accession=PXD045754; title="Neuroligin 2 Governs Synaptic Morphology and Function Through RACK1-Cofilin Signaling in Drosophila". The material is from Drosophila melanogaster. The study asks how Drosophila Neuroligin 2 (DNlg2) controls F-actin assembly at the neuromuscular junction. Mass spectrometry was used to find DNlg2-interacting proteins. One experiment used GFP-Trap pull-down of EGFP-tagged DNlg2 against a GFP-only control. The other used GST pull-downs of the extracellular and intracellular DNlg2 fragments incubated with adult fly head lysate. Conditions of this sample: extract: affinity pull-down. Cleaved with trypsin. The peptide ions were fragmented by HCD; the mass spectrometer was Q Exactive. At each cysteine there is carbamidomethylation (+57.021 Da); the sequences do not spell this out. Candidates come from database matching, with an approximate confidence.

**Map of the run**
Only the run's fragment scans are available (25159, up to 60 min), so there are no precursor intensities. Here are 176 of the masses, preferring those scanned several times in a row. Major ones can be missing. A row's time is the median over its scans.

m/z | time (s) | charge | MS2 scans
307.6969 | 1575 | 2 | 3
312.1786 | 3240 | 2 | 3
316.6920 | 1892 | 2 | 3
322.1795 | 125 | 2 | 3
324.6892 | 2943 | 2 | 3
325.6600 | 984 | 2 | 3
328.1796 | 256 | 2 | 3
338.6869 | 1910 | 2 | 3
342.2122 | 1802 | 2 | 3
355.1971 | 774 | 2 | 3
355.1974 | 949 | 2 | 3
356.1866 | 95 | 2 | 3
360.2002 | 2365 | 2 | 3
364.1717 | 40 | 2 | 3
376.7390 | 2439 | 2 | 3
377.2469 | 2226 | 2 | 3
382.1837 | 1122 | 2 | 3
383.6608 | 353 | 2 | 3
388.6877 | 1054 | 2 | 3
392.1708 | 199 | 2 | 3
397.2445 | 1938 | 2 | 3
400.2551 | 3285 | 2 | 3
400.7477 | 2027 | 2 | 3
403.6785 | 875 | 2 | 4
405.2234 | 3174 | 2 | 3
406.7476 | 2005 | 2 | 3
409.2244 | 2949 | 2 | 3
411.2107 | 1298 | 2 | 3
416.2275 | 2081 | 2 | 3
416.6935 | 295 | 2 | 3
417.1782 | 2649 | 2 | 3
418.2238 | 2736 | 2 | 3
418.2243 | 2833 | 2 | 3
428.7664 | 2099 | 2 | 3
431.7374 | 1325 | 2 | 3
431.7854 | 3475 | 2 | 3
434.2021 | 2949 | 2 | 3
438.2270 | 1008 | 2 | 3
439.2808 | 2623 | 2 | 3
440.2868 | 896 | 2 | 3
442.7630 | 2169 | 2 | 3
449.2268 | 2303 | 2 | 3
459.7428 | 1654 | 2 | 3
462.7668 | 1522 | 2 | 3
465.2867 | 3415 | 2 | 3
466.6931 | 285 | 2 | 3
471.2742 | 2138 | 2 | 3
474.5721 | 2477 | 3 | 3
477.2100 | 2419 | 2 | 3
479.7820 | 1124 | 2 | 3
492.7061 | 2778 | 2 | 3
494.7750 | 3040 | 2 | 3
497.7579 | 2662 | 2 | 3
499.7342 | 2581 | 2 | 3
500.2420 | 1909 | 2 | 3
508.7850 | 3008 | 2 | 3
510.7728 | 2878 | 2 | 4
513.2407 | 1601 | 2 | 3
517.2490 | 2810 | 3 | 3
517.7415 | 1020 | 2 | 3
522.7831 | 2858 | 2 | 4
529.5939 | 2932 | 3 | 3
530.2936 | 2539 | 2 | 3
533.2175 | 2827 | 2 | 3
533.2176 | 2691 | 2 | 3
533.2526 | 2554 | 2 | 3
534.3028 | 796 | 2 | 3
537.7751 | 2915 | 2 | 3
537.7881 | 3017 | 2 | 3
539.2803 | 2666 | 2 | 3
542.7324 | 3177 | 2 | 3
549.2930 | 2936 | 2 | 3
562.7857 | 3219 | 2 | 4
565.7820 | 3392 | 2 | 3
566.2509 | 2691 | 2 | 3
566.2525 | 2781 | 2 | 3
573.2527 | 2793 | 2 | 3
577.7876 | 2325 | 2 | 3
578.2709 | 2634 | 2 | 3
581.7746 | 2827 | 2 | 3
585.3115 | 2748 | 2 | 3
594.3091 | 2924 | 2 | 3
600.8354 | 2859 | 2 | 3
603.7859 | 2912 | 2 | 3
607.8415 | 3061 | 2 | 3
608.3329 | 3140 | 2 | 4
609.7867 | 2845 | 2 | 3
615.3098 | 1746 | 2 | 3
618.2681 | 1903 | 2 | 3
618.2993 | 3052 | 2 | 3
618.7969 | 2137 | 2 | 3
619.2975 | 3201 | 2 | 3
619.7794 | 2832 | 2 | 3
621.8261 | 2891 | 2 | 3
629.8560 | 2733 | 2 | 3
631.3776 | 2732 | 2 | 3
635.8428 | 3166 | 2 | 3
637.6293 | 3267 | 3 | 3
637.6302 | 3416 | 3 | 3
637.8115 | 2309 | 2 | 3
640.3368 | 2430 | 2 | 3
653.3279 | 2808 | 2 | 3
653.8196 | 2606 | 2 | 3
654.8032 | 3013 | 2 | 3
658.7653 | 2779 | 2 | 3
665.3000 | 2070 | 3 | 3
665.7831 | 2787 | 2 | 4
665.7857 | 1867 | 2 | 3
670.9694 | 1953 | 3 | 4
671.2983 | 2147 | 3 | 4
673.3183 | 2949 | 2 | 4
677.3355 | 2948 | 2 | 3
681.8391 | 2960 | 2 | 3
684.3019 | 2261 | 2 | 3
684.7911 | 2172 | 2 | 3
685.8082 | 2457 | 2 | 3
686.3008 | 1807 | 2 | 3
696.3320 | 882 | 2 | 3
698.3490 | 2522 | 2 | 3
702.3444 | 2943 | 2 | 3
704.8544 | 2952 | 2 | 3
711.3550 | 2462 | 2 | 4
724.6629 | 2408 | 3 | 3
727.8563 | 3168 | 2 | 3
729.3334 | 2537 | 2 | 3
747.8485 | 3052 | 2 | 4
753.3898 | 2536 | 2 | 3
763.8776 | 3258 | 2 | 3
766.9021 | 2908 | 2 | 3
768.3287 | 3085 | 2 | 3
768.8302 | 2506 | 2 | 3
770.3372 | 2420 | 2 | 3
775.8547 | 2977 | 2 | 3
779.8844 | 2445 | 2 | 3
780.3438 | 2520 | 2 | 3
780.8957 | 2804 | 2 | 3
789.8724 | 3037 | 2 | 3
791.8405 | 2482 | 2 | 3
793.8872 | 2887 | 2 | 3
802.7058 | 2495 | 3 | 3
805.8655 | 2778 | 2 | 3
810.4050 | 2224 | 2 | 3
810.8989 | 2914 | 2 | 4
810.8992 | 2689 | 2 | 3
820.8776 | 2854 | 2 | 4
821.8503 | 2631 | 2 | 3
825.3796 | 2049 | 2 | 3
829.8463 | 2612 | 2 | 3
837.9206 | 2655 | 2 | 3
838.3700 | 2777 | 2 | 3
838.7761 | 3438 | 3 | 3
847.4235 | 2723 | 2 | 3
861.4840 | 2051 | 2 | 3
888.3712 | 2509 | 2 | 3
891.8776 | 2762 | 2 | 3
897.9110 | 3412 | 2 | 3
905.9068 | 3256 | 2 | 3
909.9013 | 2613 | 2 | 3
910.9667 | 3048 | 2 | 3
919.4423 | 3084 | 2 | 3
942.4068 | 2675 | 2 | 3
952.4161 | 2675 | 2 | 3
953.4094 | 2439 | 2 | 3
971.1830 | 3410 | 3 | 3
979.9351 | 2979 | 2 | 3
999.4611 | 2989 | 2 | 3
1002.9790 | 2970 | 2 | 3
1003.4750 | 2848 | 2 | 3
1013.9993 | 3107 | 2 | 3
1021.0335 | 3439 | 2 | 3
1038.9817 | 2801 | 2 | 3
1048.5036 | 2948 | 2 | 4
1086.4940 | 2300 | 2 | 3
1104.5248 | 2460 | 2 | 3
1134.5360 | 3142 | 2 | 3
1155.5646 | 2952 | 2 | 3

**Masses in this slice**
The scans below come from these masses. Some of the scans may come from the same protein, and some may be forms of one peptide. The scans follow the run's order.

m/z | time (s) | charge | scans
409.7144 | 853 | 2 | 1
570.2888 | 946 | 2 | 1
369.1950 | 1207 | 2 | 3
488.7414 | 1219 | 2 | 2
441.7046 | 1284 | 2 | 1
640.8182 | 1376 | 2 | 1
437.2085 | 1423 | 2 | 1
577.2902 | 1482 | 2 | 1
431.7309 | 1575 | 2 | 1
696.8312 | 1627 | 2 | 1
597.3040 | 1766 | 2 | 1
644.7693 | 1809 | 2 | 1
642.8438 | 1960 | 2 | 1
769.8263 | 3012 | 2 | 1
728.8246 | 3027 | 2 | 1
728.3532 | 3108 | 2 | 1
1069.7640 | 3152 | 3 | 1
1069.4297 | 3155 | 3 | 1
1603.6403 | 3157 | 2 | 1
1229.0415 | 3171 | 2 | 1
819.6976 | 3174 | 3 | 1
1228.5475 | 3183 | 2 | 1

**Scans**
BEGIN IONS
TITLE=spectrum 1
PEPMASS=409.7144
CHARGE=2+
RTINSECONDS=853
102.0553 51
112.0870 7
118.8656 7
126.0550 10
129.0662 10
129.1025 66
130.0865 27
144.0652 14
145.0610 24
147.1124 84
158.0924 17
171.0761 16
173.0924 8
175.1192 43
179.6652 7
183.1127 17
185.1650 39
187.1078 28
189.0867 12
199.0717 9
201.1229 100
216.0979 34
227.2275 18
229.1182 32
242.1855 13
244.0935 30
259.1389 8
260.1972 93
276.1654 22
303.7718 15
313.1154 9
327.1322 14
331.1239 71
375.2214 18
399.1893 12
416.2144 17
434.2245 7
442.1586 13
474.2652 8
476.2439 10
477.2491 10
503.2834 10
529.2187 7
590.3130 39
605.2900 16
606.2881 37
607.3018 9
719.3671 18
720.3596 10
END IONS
Potential peptides:
1. VESGADLK	very strong
Interpreted peaks: 102.06 (imm. E); 129.10 (y1-H2O); 130.09 (y1-NH3); 147.11 (y1); 201.12 (a2); 216.10 (int(SGA)); 229.12 (b2); 242.19 (y2-H2O); 244.09 (int(GAD)); 260.20 (y2); 331.12 (int(SGAD)); 375.22 (y3); 503.28 (y5); 590.31 (y6); 719.37 (y7)

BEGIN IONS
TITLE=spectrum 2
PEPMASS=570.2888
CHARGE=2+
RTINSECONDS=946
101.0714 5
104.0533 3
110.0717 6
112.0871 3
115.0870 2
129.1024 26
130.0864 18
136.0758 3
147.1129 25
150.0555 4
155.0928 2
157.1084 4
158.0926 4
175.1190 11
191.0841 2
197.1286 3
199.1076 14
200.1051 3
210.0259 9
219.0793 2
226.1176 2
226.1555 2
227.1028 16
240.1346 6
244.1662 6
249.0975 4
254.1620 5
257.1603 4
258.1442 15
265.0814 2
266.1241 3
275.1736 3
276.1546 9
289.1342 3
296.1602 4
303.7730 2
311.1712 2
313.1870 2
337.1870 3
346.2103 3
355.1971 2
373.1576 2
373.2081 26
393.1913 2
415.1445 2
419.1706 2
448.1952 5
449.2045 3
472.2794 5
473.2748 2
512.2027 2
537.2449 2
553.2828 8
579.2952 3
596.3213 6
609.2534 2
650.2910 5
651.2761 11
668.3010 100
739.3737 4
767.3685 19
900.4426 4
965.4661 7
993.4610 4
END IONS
Potential peptides:
1. RPSPDDVPEK	very strong
Interpreted peaks: 112.09 (imm. R-NH3); 129.10 (y1-H2O); 130.09 (y1-NH3); 147.11 (y1); 197.13 (int(VP)); 199.11 (int(PE-CO)); 227.10 (int(PE)); 254.16 (b2); 258.14 (y2-H2O); 276.15 (y2); 355.20 (y3-H2O); 373.21 (y3); 415.14 (int(SPDD)); 472.28 (y4); 512.20 (int(PSPDD)); 553.28 (b5); 650.29 (b6-H2O); 651.28 (b6-NH3); 668.30 (b6); 739.37 (a7); 767.37 (b7); 965.47 (y9-H2O); 993.46 (b9)

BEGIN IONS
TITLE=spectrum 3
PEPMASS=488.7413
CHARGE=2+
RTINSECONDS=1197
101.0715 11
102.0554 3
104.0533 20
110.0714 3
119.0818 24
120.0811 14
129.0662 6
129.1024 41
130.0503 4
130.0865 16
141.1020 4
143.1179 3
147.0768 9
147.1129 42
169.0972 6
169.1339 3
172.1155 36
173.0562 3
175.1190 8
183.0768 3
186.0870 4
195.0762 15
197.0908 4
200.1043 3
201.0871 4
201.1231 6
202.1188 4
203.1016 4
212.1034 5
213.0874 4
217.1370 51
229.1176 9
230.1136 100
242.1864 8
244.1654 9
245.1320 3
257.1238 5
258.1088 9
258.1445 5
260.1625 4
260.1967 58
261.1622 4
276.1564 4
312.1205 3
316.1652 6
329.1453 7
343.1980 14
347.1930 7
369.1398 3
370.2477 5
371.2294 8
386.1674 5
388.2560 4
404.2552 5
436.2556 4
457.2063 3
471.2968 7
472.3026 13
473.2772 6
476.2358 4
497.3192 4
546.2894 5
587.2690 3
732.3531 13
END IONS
Potential peptides:
1. MIGAQEAEK	very strong
Interpreted peaks: 101.07 (imm. Q); 102.06 (imm. E); 104.05 (imm. M); 129.10 (y1-H2O); 130.09 (y1-NH3); 147.11 (y1); 217.14 (a2); 245.13 (b2); 257.12 (int(GAQ)); 258.14 (y2-H2O); 276.16 (y2); 329.15 (int(AQE)); 347.19 (y3); 386.17 (int(GAQE)); 476.24 (y4); 587.27 (y5-NH3); 732.35 (y7)

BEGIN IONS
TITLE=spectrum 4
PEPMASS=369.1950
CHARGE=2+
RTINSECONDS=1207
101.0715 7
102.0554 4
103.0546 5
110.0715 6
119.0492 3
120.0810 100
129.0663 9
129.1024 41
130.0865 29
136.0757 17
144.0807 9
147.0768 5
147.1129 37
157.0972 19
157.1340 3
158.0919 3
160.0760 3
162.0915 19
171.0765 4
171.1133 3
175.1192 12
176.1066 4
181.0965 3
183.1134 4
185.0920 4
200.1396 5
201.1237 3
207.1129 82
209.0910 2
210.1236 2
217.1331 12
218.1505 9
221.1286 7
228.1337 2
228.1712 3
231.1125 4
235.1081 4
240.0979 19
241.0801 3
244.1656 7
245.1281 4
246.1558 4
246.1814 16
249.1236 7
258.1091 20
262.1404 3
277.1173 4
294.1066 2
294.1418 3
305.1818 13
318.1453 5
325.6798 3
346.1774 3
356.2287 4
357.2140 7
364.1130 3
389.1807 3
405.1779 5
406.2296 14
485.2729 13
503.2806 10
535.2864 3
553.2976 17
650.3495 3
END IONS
Potential peptides:
1. SPFTSAK	very strong
Interpreted peaks: 120.08 (imm. F); 129.10 (y1-H2O); 130.09 (y1-NH3); 147.11 (y1); 157.10 (a2); 185.09 (b2); 200.14 (y2-H2O); 201.12 (y2-NH3); 218.15 (y2); 305.18 (y3); 325.68 (y6++); 346.18 (int(PFT)); 406.23 (y4); 535.29 (y5-H2O); 553.30 (y5); 650.35 (y6)

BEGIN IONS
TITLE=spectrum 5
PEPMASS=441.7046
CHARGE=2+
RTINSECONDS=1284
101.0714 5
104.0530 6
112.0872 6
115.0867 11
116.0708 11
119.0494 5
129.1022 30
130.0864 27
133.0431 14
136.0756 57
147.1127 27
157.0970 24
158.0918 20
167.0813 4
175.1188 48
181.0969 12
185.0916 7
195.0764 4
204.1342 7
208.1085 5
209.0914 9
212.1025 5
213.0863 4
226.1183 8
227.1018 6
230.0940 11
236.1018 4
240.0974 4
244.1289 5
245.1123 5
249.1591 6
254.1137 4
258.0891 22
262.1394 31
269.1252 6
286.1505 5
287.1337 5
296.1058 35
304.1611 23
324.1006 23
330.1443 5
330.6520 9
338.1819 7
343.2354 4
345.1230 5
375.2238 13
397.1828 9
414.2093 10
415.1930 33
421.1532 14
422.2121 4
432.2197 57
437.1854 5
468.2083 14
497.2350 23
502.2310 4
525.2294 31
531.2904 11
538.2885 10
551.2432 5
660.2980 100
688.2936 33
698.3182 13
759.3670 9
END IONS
Potential peptides:
1. SPCYIDK	very strong
Interpreted peaks: 129.10 (y1-H2O); 130.09 (y1-NH3); 133.04 (imm. C(cam)); 136.08 (imm. Y); 147.11 (y1); 157.10 (a2); 167.08 (b2-H2O); 185.09 (b2); 244.13 (y2-H2O); 245.11 (y2-NH3); 262.14 (y2); 345.12 (b3); 375.22 (y3); 421.15 (int(PCY)); 437.19 (int(CYI)); 538.29 (y4); 698.32 (y5)

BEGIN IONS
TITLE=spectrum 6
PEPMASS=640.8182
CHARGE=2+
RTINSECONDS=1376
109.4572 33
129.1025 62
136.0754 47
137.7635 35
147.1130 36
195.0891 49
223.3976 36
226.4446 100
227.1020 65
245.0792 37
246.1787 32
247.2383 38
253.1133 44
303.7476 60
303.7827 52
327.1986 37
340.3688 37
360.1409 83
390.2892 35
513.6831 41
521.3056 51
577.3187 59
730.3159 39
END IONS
Potential peptides: unidentified

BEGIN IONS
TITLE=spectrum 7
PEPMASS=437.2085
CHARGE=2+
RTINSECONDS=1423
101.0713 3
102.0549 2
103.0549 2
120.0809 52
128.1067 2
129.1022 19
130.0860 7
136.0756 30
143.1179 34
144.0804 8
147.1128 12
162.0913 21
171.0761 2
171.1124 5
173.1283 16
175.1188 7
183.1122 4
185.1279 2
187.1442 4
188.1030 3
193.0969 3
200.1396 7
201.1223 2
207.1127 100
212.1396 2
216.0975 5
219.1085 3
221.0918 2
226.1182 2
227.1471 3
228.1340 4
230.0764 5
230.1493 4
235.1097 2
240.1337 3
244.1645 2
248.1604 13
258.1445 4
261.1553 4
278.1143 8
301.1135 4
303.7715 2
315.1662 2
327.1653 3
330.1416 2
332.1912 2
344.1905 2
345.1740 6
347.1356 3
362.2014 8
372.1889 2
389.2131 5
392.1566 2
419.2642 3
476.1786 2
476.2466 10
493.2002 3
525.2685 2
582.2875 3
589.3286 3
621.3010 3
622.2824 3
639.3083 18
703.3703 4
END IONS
Potential peptides:
1. SFGGYNTK	very strong
Interpreted peaks: 120.08 (imm. F); 129.10 (y1-H2O); 130.09 (y1-NH3); 136.08 (imm. Y); 147.11 (y1); 188.10 (int(NT-CO)); 193.10 (int(GY-CO)); 207.11 (a2); 216.10 (int(NT)); 221.09 (int(GY)); 230.15 (y2-H2O); 235.11 (b2); 248.16 (y2); 278.11 (int(YN)); 344.19 (y3-H2O); 345.17 (y3-NH3); 362.20 (y3); 392.16 (int(GGYN)); 525.27 (y4); 582.29 (y5); 621.30 (y6-H2O); 622.28 (y6-NH3); 639.31 (y6)

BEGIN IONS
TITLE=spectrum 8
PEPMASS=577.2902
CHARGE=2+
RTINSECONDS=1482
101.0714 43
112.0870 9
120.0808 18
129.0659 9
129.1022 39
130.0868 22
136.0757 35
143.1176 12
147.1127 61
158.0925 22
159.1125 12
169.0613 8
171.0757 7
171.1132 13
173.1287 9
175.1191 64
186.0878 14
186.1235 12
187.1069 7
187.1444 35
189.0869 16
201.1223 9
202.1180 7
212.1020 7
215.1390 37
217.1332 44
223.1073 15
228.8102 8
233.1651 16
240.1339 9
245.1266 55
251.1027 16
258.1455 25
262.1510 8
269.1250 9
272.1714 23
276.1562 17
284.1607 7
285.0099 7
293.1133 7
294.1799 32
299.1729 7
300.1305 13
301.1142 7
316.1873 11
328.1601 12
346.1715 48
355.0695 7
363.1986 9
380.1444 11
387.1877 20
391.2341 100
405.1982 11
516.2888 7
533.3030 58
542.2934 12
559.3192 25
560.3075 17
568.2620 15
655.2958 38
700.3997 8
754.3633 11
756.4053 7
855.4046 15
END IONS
Potential peptides:
1. LGQTVSYEEK	very strong
Interpreted peaks: 101.07 (imm. Q); 129.10 (y1-H2O); 130.09 (y1-NH3); 136.08 (imm. Y); 143.12 (a2); 147.11 (y1); 171.11 (b2); 258.15 (y2-H2O); 276.16 (y2); 299.17 (b3); 380.14 (int(SYE)); 387.19 (y3-H2O); 405.20 (y3); 568.26 (y4); 655.30 (y5); 754.36 (y6); 855.40 (y7)

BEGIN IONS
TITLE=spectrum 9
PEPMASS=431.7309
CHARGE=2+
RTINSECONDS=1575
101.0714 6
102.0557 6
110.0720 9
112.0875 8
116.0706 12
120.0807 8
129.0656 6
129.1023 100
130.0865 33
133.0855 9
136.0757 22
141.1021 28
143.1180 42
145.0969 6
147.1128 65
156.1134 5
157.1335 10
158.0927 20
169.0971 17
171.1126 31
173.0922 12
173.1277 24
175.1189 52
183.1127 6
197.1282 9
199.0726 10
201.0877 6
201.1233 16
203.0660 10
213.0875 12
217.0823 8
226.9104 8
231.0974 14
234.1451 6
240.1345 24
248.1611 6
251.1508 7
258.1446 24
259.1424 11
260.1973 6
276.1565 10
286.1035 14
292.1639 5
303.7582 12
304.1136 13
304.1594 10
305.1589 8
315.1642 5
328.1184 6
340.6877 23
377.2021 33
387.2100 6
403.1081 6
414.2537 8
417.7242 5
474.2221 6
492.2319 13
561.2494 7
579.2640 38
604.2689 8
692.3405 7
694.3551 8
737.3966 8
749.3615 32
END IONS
Potential peptides:
1. LGLSDTEK	very strong
Interpreted peaks: 102.06 (imm. E); 129.10 (y1-H2O); 130.09 (y1-NH3); 143.12 (a2); 147.11 (y1); 171.11 (b2); 258.14 (y2-H2O); 276.16 (y2); 286.10 (int(SDT-H2O)); 304.11 (int(SDT)); 377.20 (y3); 474.22 (y4-H2O); 492.23 (y4); 561.25 (y5-H2O); 579.26 (y5); 692.34 (y6); 749.36 (y7)

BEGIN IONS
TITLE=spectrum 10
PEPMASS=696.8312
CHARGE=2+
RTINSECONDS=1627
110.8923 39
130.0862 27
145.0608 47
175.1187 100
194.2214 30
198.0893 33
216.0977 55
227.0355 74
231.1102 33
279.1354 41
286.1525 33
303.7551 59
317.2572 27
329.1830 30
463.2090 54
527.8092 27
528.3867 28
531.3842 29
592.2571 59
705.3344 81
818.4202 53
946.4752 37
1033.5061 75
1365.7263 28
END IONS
Potential peptides:
1. SGSQSQLLECQR	very strong
Interpreted peaks: 145.06 (b2); 175.12 (y1); 198.09 (int(SQ-H2O)); 216.10 (int(SQ)); 286.15 (y2-NH3); 329.18 (int(SQL)); 463.21 (y3); 592.26 (y4); 705.33 (y5); 818.42 (y6); 946.48 (y7); 1033.51 (y8)

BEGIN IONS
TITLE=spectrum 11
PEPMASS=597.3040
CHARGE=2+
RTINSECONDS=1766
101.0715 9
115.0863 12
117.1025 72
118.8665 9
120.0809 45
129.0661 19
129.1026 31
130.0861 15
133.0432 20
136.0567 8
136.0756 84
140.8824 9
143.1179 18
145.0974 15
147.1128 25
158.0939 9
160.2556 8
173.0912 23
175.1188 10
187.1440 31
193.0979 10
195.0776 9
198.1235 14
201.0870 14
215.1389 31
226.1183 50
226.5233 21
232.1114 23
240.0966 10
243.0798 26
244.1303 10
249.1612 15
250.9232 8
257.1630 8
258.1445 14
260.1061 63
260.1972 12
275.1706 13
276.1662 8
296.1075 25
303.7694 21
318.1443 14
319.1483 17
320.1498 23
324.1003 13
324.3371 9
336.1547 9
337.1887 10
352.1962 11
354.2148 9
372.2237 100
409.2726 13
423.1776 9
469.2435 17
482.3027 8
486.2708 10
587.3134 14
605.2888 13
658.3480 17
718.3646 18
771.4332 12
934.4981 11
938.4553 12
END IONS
Potential peptides:
1. VCYLATNPQK	very strong
Interpreted peaks: 101.07 (imm. Q); 129.10 (y1-H2O); 130.09 (y1-NH3); 133.04 (imm. C(cam)); 136.08 (imm. Y); 147.11 (y1); 232.11 (a2); 257.16 (y2-H2O); 258.14 (y2-NH3); 260.11 (b2); 275.17 (y2); 354.21 (y3-H2O); 372.22 (y3); 469.24 (y4-NH3); 486.27 (y4); 587.31 (y5); 658.35 (y6); 771.43 (y7); 934.50 (y8)

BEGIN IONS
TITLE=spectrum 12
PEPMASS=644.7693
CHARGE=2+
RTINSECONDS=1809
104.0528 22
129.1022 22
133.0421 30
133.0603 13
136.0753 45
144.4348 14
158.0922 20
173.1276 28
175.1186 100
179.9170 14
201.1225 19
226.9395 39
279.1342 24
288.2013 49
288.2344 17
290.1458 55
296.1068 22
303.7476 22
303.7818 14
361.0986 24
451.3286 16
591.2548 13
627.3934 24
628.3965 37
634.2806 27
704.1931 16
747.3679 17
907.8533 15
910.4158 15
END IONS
Potential peptides:
1. MSCYITQDDR	strong
Interpreted peaks: 104.05 (imm. M); 133.04 (imm. C(cam)); 136.08 (imm. Y); 158.09 (y1-NH3); 175.12 (y1); 290.15 (y2); 361.10 (b3-H2O); 634.28 (y5); 747.37 (y6); 910.42 (y7)

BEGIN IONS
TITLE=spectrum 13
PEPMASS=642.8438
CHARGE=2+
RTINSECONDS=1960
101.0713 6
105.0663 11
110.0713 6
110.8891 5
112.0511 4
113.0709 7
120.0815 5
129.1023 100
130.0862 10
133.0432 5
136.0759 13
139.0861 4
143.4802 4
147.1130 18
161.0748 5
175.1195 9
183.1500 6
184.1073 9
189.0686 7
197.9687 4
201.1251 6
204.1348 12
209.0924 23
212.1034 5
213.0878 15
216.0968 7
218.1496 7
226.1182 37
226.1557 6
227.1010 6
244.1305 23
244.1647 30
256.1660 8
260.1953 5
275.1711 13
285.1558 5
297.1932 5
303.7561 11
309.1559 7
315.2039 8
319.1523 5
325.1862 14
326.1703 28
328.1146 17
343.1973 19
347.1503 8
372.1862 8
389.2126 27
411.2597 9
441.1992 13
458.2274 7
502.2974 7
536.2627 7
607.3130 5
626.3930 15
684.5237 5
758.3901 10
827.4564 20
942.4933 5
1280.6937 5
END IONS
Potential peptides:
1. DKVDPDLINAGK	very strong
Interpreted peaks: 129.10 (y1-H2O); 130.09 (y1-NH3); 147.11 (y1); 204.13 (y2); 226.12 (b2-H2O); 227.10 (b2-NH3); 244.13 (b2); 275.17 (y3); 315.20 (a3); 325.19 (b3-H2O); 326.17 (b3-NH3); 328.11 (int(DPD)); 343.20 (b3); 372.19 (y4-NH3); 389.21 (y4); 441.20 (b4-NH3); 458.23 (b4); 502.30 (y5); 827.46 (y8); 942.49 (y9)

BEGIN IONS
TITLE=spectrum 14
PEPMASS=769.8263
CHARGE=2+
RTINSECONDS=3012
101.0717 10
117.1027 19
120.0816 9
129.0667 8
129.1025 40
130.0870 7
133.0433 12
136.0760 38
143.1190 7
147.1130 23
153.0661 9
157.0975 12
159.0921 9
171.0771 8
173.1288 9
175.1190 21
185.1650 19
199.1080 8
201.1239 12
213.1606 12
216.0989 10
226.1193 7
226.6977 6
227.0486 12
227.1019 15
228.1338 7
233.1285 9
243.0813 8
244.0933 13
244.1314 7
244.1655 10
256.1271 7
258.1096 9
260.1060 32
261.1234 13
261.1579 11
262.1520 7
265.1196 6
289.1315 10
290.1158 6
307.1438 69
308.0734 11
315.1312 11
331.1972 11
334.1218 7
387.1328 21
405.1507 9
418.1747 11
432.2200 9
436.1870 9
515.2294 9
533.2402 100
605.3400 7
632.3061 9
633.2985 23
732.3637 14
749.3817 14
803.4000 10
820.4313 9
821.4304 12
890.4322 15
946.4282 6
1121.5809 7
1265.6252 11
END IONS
Potential peptides:
1. VCM[Oxidation]WADQVPECK	strong
Interpreted peaks: 101.07 (imm. Q); 129.10 (y1-H2O); 130.09 (y1-NH3); 133.04 (imm. C(cam)); 147.11 (y1); 159.09 (imm. W); 260.11 (b2); 289.13 (y2-H2O); 290.12 (y2-NH3); 307.14 (y2); 315.13 (int(ADQ)); 387.13 (int(PEC)); 418.17 (y3-H2O); 436.19 (y3); 515.23 (y4-H2O); 533.24 (y4); 632.31 (y5); 946.43 (y8)

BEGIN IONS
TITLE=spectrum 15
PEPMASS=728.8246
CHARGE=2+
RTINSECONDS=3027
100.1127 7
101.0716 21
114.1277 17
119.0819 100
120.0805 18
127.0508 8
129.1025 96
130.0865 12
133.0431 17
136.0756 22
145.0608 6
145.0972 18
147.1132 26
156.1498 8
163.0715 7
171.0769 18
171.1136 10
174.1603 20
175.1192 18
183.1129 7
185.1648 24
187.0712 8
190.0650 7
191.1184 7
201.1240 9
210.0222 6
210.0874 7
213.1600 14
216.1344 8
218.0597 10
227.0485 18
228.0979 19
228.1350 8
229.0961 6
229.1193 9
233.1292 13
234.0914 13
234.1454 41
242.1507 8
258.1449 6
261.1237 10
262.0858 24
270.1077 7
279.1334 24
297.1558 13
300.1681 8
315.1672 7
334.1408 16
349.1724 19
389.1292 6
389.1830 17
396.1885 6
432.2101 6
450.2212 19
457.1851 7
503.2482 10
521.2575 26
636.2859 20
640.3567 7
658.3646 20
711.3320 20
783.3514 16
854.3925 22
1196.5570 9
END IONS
Potential peptides:
1. TCGNGLAFDATDSK	very strong
Interpreted peaks: 120.08 (imm. F); 129.10 (y1-H2O); 130.09 (y1-NH3); 133.04 (imm. C(cam)); 147.11 (y1); 216.13 (y2-H2O); 229.10 (int(GNG)); 234.09 (a2); 234.15 (y2); 242.15 (int(GLA)); 262.09 (b2); 334.14 (int(AFD)); 349.17 (y3); 432.21 (y4-H2O); 450.22 (y4); 503.25 (y5-H2O); 521.26 (y5); 636.29 (y6); 783.35 (y7); 854.39 (y8)

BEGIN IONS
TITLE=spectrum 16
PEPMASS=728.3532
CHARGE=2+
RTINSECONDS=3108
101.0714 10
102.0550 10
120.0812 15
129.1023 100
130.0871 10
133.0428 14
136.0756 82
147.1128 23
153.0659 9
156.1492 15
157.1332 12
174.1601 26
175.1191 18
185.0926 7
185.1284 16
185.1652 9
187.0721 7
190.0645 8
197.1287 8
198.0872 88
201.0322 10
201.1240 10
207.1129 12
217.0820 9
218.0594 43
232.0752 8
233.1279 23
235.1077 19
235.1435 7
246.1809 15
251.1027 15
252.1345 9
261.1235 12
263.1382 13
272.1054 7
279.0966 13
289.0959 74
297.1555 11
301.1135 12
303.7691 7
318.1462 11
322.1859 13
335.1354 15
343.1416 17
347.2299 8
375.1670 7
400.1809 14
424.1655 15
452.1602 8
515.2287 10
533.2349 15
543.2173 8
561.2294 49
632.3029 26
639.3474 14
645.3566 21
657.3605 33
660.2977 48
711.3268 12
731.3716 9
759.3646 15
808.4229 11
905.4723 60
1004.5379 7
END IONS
Potential peptides:
1. GCAYVPYGGGEVVK	very strong
Interpreted peaks: 102.06 (imm. E); 129.10 (y1-H2O); 130.09 (y1-NH3); 133.04 (imm. C(cam)); 136.08 (imm. Y); 147.11 (y1); 190.06 (a2); 218.06 (b2); 246.18 (y2); 289.10 (b3); 301.11 (int(GGGE)); 318.15 (int(PYG)); 335.14 (int(YGGG)); 375.17 (int(PYGG)); 424.17 (a4); 452.16 (b4); 561.23 (int(PYGGGE)); 645.36 (y7); 808.42 (y8); 905.47 (y9); 1004.54 (y10)

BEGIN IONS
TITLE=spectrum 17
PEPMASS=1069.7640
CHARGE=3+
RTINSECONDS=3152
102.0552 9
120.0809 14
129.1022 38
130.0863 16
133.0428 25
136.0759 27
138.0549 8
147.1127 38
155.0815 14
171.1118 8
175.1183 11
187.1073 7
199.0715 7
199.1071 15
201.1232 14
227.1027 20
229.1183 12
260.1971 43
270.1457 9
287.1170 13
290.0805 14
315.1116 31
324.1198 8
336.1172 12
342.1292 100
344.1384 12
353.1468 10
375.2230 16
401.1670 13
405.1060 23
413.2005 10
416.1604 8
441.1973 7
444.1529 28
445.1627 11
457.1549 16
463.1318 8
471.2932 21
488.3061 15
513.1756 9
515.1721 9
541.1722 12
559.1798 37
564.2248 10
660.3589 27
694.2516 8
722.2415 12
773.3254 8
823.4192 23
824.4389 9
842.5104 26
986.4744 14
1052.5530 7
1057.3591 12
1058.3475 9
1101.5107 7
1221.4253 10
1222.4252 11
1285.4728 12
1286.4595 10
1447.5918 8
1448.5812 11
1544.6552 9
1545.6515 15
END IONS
Potential peptides:
1. IGDSDGTGNCEDPEDVPGCEDYYGDLDLK via the M+2 peak	strong
Interpreted peaks: 102.06 (imm. E); 129.10 (y1-H2O); 130.09 (y1-NH3); 133.04 (imm. C(cam)); 136.08 (imm. Y); 147.11 (y1); 171.11 (b2); 260.20 (y2); 315.11 (int(PGC)); 324.12 (int(EDP-H2O)); 336.12 (int(YGD)); 342.13 (int(EDP)); 375.22 (y3); 401.17 (int(GDLD)); 405.11 (int(CED)); 441.20 (int(PEDV)); 444.15 (int(PGCE)); 457.15 (int(DPED)); 488.31 (y4); 559.18 (int(PGCED)); 660.36 (y6); 722.24 (int(PGCEDY)); 823.42 (y7); 986.47 (y8); 1101.51 (y9); 1221.43 (b12); 1222.43 (b12 isotope); 1447.59 (y12); 1544.66 (y13); 1545.65 (y13 isotope)

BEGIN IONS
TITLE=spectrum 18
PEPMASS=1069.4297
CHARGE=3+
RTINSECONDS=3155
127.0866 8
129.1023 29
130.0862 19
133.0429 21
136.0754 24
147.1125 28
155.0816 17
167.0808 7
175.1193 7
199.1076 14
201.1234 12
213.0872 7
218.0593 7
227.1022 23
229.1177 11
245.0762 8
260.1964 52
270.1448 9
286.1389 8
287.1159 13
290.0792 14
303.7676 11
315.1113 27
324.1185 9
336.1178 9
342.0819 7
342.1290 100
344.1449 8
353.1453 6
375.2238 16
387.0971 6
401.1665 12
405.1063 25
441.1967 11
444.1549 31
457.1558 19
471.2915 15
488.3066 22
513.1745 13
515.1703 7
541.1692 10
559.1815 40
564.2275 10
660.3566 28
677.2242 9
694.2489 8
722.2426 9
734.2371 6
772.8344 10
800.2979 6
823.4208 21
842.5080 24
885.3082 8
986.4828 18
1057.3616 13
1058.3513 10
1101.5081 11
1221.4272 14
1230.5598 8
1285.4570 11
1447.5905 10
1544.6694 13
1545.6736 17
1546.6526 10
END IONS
Potential peptides:
1. IGDSDGTGNCEDPEDVPGCEDYYGDLDLK via the M+1 peak	strong
Interpreted peaks: 129.10 (y1-H2O); 130.09 (y1-NH3); 133.04 (imm. C(cam)); 136.08 (imm. Y); 147.11 (y1); 260.20 (y2); 286.14 (b3); 315.11 (int(PGC)); 324.12 (int(EDP-H2O)); 336.12 (int(YGD)); 342.13 (int(EDP)); 344.14 (int(EDV)); 375.22 (y3); 387.10 (int(CED-H2O)); 401.17 (int(GDLD)); 405.11 (int(CED)); 441.20 (int(PEDV)); 444.15 (int(PGCE)); 457.16 (int(DPED)); 488.31 (y4); 559.18 (int(PGCED)); 660.36 (y6); 722.24 (int(PGCEDY)); 772.83 (y13++); 800.30 (b9-NH3); 823.42 (y7); 986.48 (y8); 1101.51 (y9); 1221.43 (b12); 1230.56 (y10); 1447.59 (y12); 1544.67 (y13); 1545.67 (y13 isotope)

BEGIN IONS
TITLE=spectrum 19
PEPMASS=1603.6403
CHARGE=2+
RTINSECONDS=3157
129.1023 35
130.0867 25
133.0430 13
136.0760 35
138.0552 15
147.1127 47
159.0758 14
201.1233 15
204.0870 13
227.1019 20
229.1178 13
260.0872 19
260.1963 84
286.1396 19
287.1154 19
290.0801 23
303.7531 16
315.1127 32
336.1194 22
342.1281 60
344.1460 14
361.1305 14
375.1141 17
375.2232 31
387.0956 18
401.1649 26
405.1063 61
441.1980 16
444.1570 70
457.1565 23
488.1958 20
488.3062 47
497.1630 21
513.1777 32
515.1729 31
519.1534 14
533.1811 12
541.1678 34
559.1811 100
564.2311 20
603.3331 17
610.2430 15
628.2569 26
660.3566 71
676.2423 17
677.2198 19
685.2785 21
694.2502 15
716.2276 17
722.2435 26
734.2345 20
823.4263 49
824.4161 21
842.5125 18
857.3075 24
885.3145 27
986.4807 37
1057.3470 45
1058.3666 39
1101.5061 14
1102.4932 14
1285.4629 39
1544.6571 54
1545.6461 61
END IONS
Potential peptides:
1. IGDSDGTGNCEDPEDVPGCEDYYGDLDLK via the M+1 peak	strong
Interpreted peaks: 129.10 (y1-H2O); 130.09 (y1-NH3); 133.04 (imm. C(cam)); 136.08 (imm. Y); 147.11 (y1); 260.09 (int(GDS)); 260.20 (y2); 286.14 (b3); 315.11 (int(PGC)); 336.12 (int(YGD)); 342.13 (int(EDP)); 344.15 (int(EDV)); 375.11 (int(GDSD)); 375.22 (y3); 387.10 (int(CED-H2O)); 401.16 (int(GDLD)); 405.11 (int(CED)); 441.20 (int(PEDV)); 444.16 (int(PGCE)); 457.16 (int(DPED)); 488.20 (b5); 488.31 (y4); 519.15 (int(NCED)); 559.18 (int(PGCED)); 603.33 (y5); 628.26 (b7-H2O); 660.36 (y6); 685.28 (b8-H2O); 722.24 (int(PGCEDY)); 823.43 (y7); 986.48 (y8); 1101.51 (y9); 1544.66 (y13)

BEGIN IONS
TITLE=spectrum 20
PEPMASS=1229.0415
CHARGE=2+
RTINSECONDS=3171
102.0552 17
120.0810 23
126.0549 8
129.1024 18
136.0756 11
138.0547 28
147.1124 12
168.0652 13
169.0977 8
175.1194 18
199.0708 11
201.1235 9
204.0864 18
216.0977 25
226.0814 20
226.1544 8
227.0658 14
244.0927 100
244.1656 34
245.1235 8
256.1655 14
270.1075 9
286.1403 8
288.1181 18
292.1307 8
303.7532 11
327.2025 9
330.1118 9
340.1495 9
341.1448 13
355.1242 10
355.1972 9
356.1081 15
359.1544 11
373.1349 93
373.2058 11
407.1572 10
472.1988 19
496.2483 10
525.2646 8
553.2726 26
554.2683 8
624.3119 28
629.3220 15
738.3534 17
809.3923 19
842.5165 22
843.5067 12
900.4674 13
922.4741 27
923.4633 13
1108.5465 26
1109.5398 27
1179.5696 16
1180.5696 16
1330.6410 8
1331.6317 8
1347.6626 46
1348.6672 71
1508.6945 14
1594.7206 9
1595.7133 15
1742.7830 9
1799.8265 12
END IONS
Potential peptides:
1. NEEVAN[Deamidated]GFSCPAAGELANAGSFSR via the M+1 peak	strong
Interpreted peaks: 102.06 (imm. E); 120.08 (imm. F); 169.10 (int(PA)); 175.12 (y1); 216.10 (a2); 226.08 (b2-H2O); 227.07 (b2-NH3); 244.09 (b2); 245.12 (y2-NH3); 286.14 (int(VAN[Deamidated])); 292.13 (int(GFS)); 355.12 (b3-H2O); 356.11 (b3-NH3); 373.13 (b3); 407.16 (int(N[Deamidated]GFS)); 472.20 (b4); 496.25 (y4); 553.27 (y5); 624.31 (y6); 738.35 (y7); 809.39 (y8); 922.47 (y9); 1108.55 (y11); 1179.57 (y12); 1180.57 (y12 isotope); 1330.64 (y14-NH3); 1347.66 (y14); 1348.67 (y14 isotope); 1594.72 (y16); 1595.71 (y16 isotope)

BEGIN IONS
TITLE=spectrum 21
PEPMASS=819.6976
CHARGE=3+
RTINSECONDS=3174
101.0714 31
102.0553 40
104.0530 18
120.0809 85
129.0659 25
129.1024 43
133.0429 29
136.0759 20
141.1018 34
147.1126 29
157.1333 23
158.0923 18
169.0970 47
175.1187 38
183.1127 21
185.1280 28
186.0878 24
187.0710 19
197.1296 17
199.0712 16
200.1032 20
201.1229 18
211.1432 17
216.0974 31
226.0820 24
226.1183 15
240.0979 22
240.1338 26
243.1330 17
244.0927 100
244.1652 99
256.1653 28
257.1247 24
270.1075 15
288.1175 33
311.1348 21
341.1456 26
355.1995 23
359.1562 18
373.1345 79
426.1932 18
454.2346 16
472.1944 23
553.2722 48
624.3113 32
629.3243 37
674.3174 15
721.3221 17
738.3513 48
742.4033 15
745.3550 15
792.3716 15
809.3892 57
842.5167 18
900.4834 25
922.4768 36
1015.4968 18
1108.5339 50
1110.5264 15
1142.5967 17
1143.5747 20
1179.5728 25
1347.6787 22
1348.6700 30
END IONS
Potential peptides:
1. NEEVAN[Deamidated]GFSCPAAGELANAGSFSR via the M+1 peak	strong
Interpreted peaks: 101.07 (int(AG-CO)); 102.06 (imm. E); 120.08 (imm. F); 129.07 (int(AG)); 133.04 (imm. C(cam)); 141.10 (int(PA-CO)); 157.13 (int(LA-CO)); 158.09 (y1-NH3); 169.10 (int(PA)); 175.12 (y1); 185.13 (int(LA)); 186.09 (int(AN)); 187.07 (int(AN[Deamidated])); 200.10 (int(AAG)); 216.10 (a2); 226.08 (b2-H2O); 240.13 (int(PAA)); 243.13 (int(EL)); 244.09 (b2); 257.12 (int(ANA)); 373.13 (b3); 553.27 (y5); 624.31 (y6); 721.32 (y7-NH3); 738.35 (y7); 809.39 (y8); 922.48 (y9); 1108.53 (y11); 1179.57 (y12)

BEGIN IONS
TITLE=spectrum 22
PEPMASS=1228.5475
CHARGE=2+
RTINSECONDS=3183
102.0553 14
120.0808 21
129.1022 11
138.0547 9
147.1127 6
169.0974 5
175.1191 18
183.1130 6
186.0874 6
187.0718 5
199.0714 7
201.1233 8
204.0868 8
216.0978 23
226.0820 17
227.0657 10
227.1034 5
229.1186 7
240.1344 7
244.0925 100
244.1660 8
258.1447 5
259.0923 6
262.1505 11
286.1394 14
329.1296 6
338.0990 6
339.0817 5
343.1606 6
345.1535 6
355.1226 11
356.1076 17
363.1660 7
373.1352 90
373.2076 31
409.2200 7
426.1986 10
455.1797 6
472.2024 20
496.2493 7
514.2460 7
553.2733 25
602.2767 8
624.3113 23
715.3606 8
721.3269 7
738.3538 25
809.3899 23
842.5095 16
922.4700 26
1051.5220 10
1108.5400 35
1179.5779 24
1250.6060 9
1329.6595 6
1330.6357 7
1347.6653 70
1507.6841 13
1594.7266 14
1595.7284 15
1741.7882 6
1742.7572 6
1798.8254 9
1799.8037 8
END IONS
Potential peptides:
1. NEEVAN[Deamidated]GFSCPAAGELANAGSFSR	weak
2. NEEVANGFSCPAAGELANAGSFSR via the M+1 peak	very weak
A deamidated peptide is hard to tell from a heavier isotope of the unmodified one.
Interpreted peaks (best match): 102.06 (imm. E); 120.08 (imm. F); 169.10 (int(PA)); 175.12 (y1); 186.09 (int(AN)); 187.07 (int(AN[Deamidated])); 201.12 (int(EV-CO)); 216.10 (a2); 226.08 (b2-H2O); 227.07 (b2-NH3); 229.12 (int(EV)); 240.13 (int(PAA)); 244.09 (b2); 259.09 (int(EE)); 262.15 (y2); 286.14 (int(VAN[Deamidated])); 329.13 (int(CPA)); 343.16 (int(VAN[Deamidated]G)); 355.12 (b3-H2O); 356.11 (b3-NH3); 363.17 (int(AGSF)); 373.14 (b3); 409.22 (y3); 426.20 (int(PAAGE)); 455.18 (b4-NH3); 472.20 (b4); 496.25 (y4); 553.27 (y5); 624.31 (y6); 721.33 (y7-NH3); 738.35 (y7); 809.39 (y8); 922.47 (y9); 1051.52 (y10); 1108.54 (y11); 1179.58 (y12); 1250.61 (y13); 1329.66 (y14-H2O); 1330.64 (y14-NH3); 1347.67 (y14); 1507.68 (y15); 1594.73 (y16); 1595.73 (y16 isotope); 1741.79 (y17); 1798.83 (y18)

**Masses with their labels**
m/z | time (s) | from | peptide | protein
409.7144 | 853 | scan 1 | VESGADLK | Glys
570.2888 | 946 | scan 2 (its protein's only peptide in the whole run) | RPSPDDVPEK | speck (rests on one peptide)
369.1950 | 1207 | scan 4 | SPFTSAK | Sec71
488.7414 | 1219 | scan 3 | MIGAQEAEK | Echs1
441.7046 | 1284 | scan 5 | SPCYIDK | Aldh-III
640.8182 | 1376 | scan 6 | unassigned | -
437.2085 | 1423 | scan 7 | SFGGYNTK | tws
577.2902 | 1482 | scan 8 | LGQTVSYEEK | SD06390p (Q960D7)
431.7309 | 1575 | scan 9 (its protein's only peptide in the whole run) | LGLSDTEK | jar (rests on one peptide)
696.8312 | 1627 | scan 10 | SGSQSQLLECQR | Sec71
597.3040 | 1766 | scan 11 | VCYLATNPQK | Arp1
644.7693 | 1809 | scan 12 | MSCYITQDDR | SD06390p (Q960D7)
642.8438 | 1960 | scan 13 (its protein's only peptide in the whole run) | DKVDPDLINAGK | Scot (rests on one peptide)
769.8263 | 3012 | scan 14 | VCM[Oxidation]WADQVPECK | Gasp
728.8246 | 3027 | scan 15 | TCGNGLAFDATDSK | Gasp
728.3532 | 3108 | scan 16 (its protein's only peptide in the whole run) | GCAYVPYGGGEVVK | RE03883p (Q7JZZ3) (rests on one peptide)
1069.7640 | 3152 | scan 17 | IGDSDGTGNCEDPEDVPGCEDYYGDLDLK via the M+2 peak | Gasp
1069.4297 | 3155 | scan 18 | IGDSDGTGNCEDPEDVPGCEDYYGDLDLK via the M+1 peak | Gasp
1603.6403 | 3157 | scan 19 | IGDSDGTGNCEDPEDVPGCEDYYGDLDLK via the M+1 peak | Gasp
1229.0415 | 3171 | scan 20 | NEEVAN[Deamidated]GFSCPAAGELANAGSFSR via the M+1 peak | Gasp
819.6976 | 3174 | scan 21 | NEEVAN[Deamidated]GFSCPAAGELANAGSFSR via the M+1 peak | Gasp
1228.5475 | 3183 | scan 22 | NEEVAN[Deamidated]GFSCPAAGELANAGSFSR (uncertain) | Gasp

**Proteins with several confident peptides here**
- Scans 4 and 10: 2 peptides of LD29171p (Sec71, Q9VJW1). These scans cover residues 820-826 and 1467-1478 of its 1653 residues.
- Scans 8 and 12: 2 peptides of SD06390p (CG5853, Q960D7). These scans cover residues 183-192 and 211-220 of its 689 residues.
- Scans 14, 15, 17, 18, 19, 20, 21 and 22: 4 peptides of Gasp, isoform A (Gasp, Q9VNL0). These scans cover residues 51-64, 134-169 and 200-228 of its 258 residues.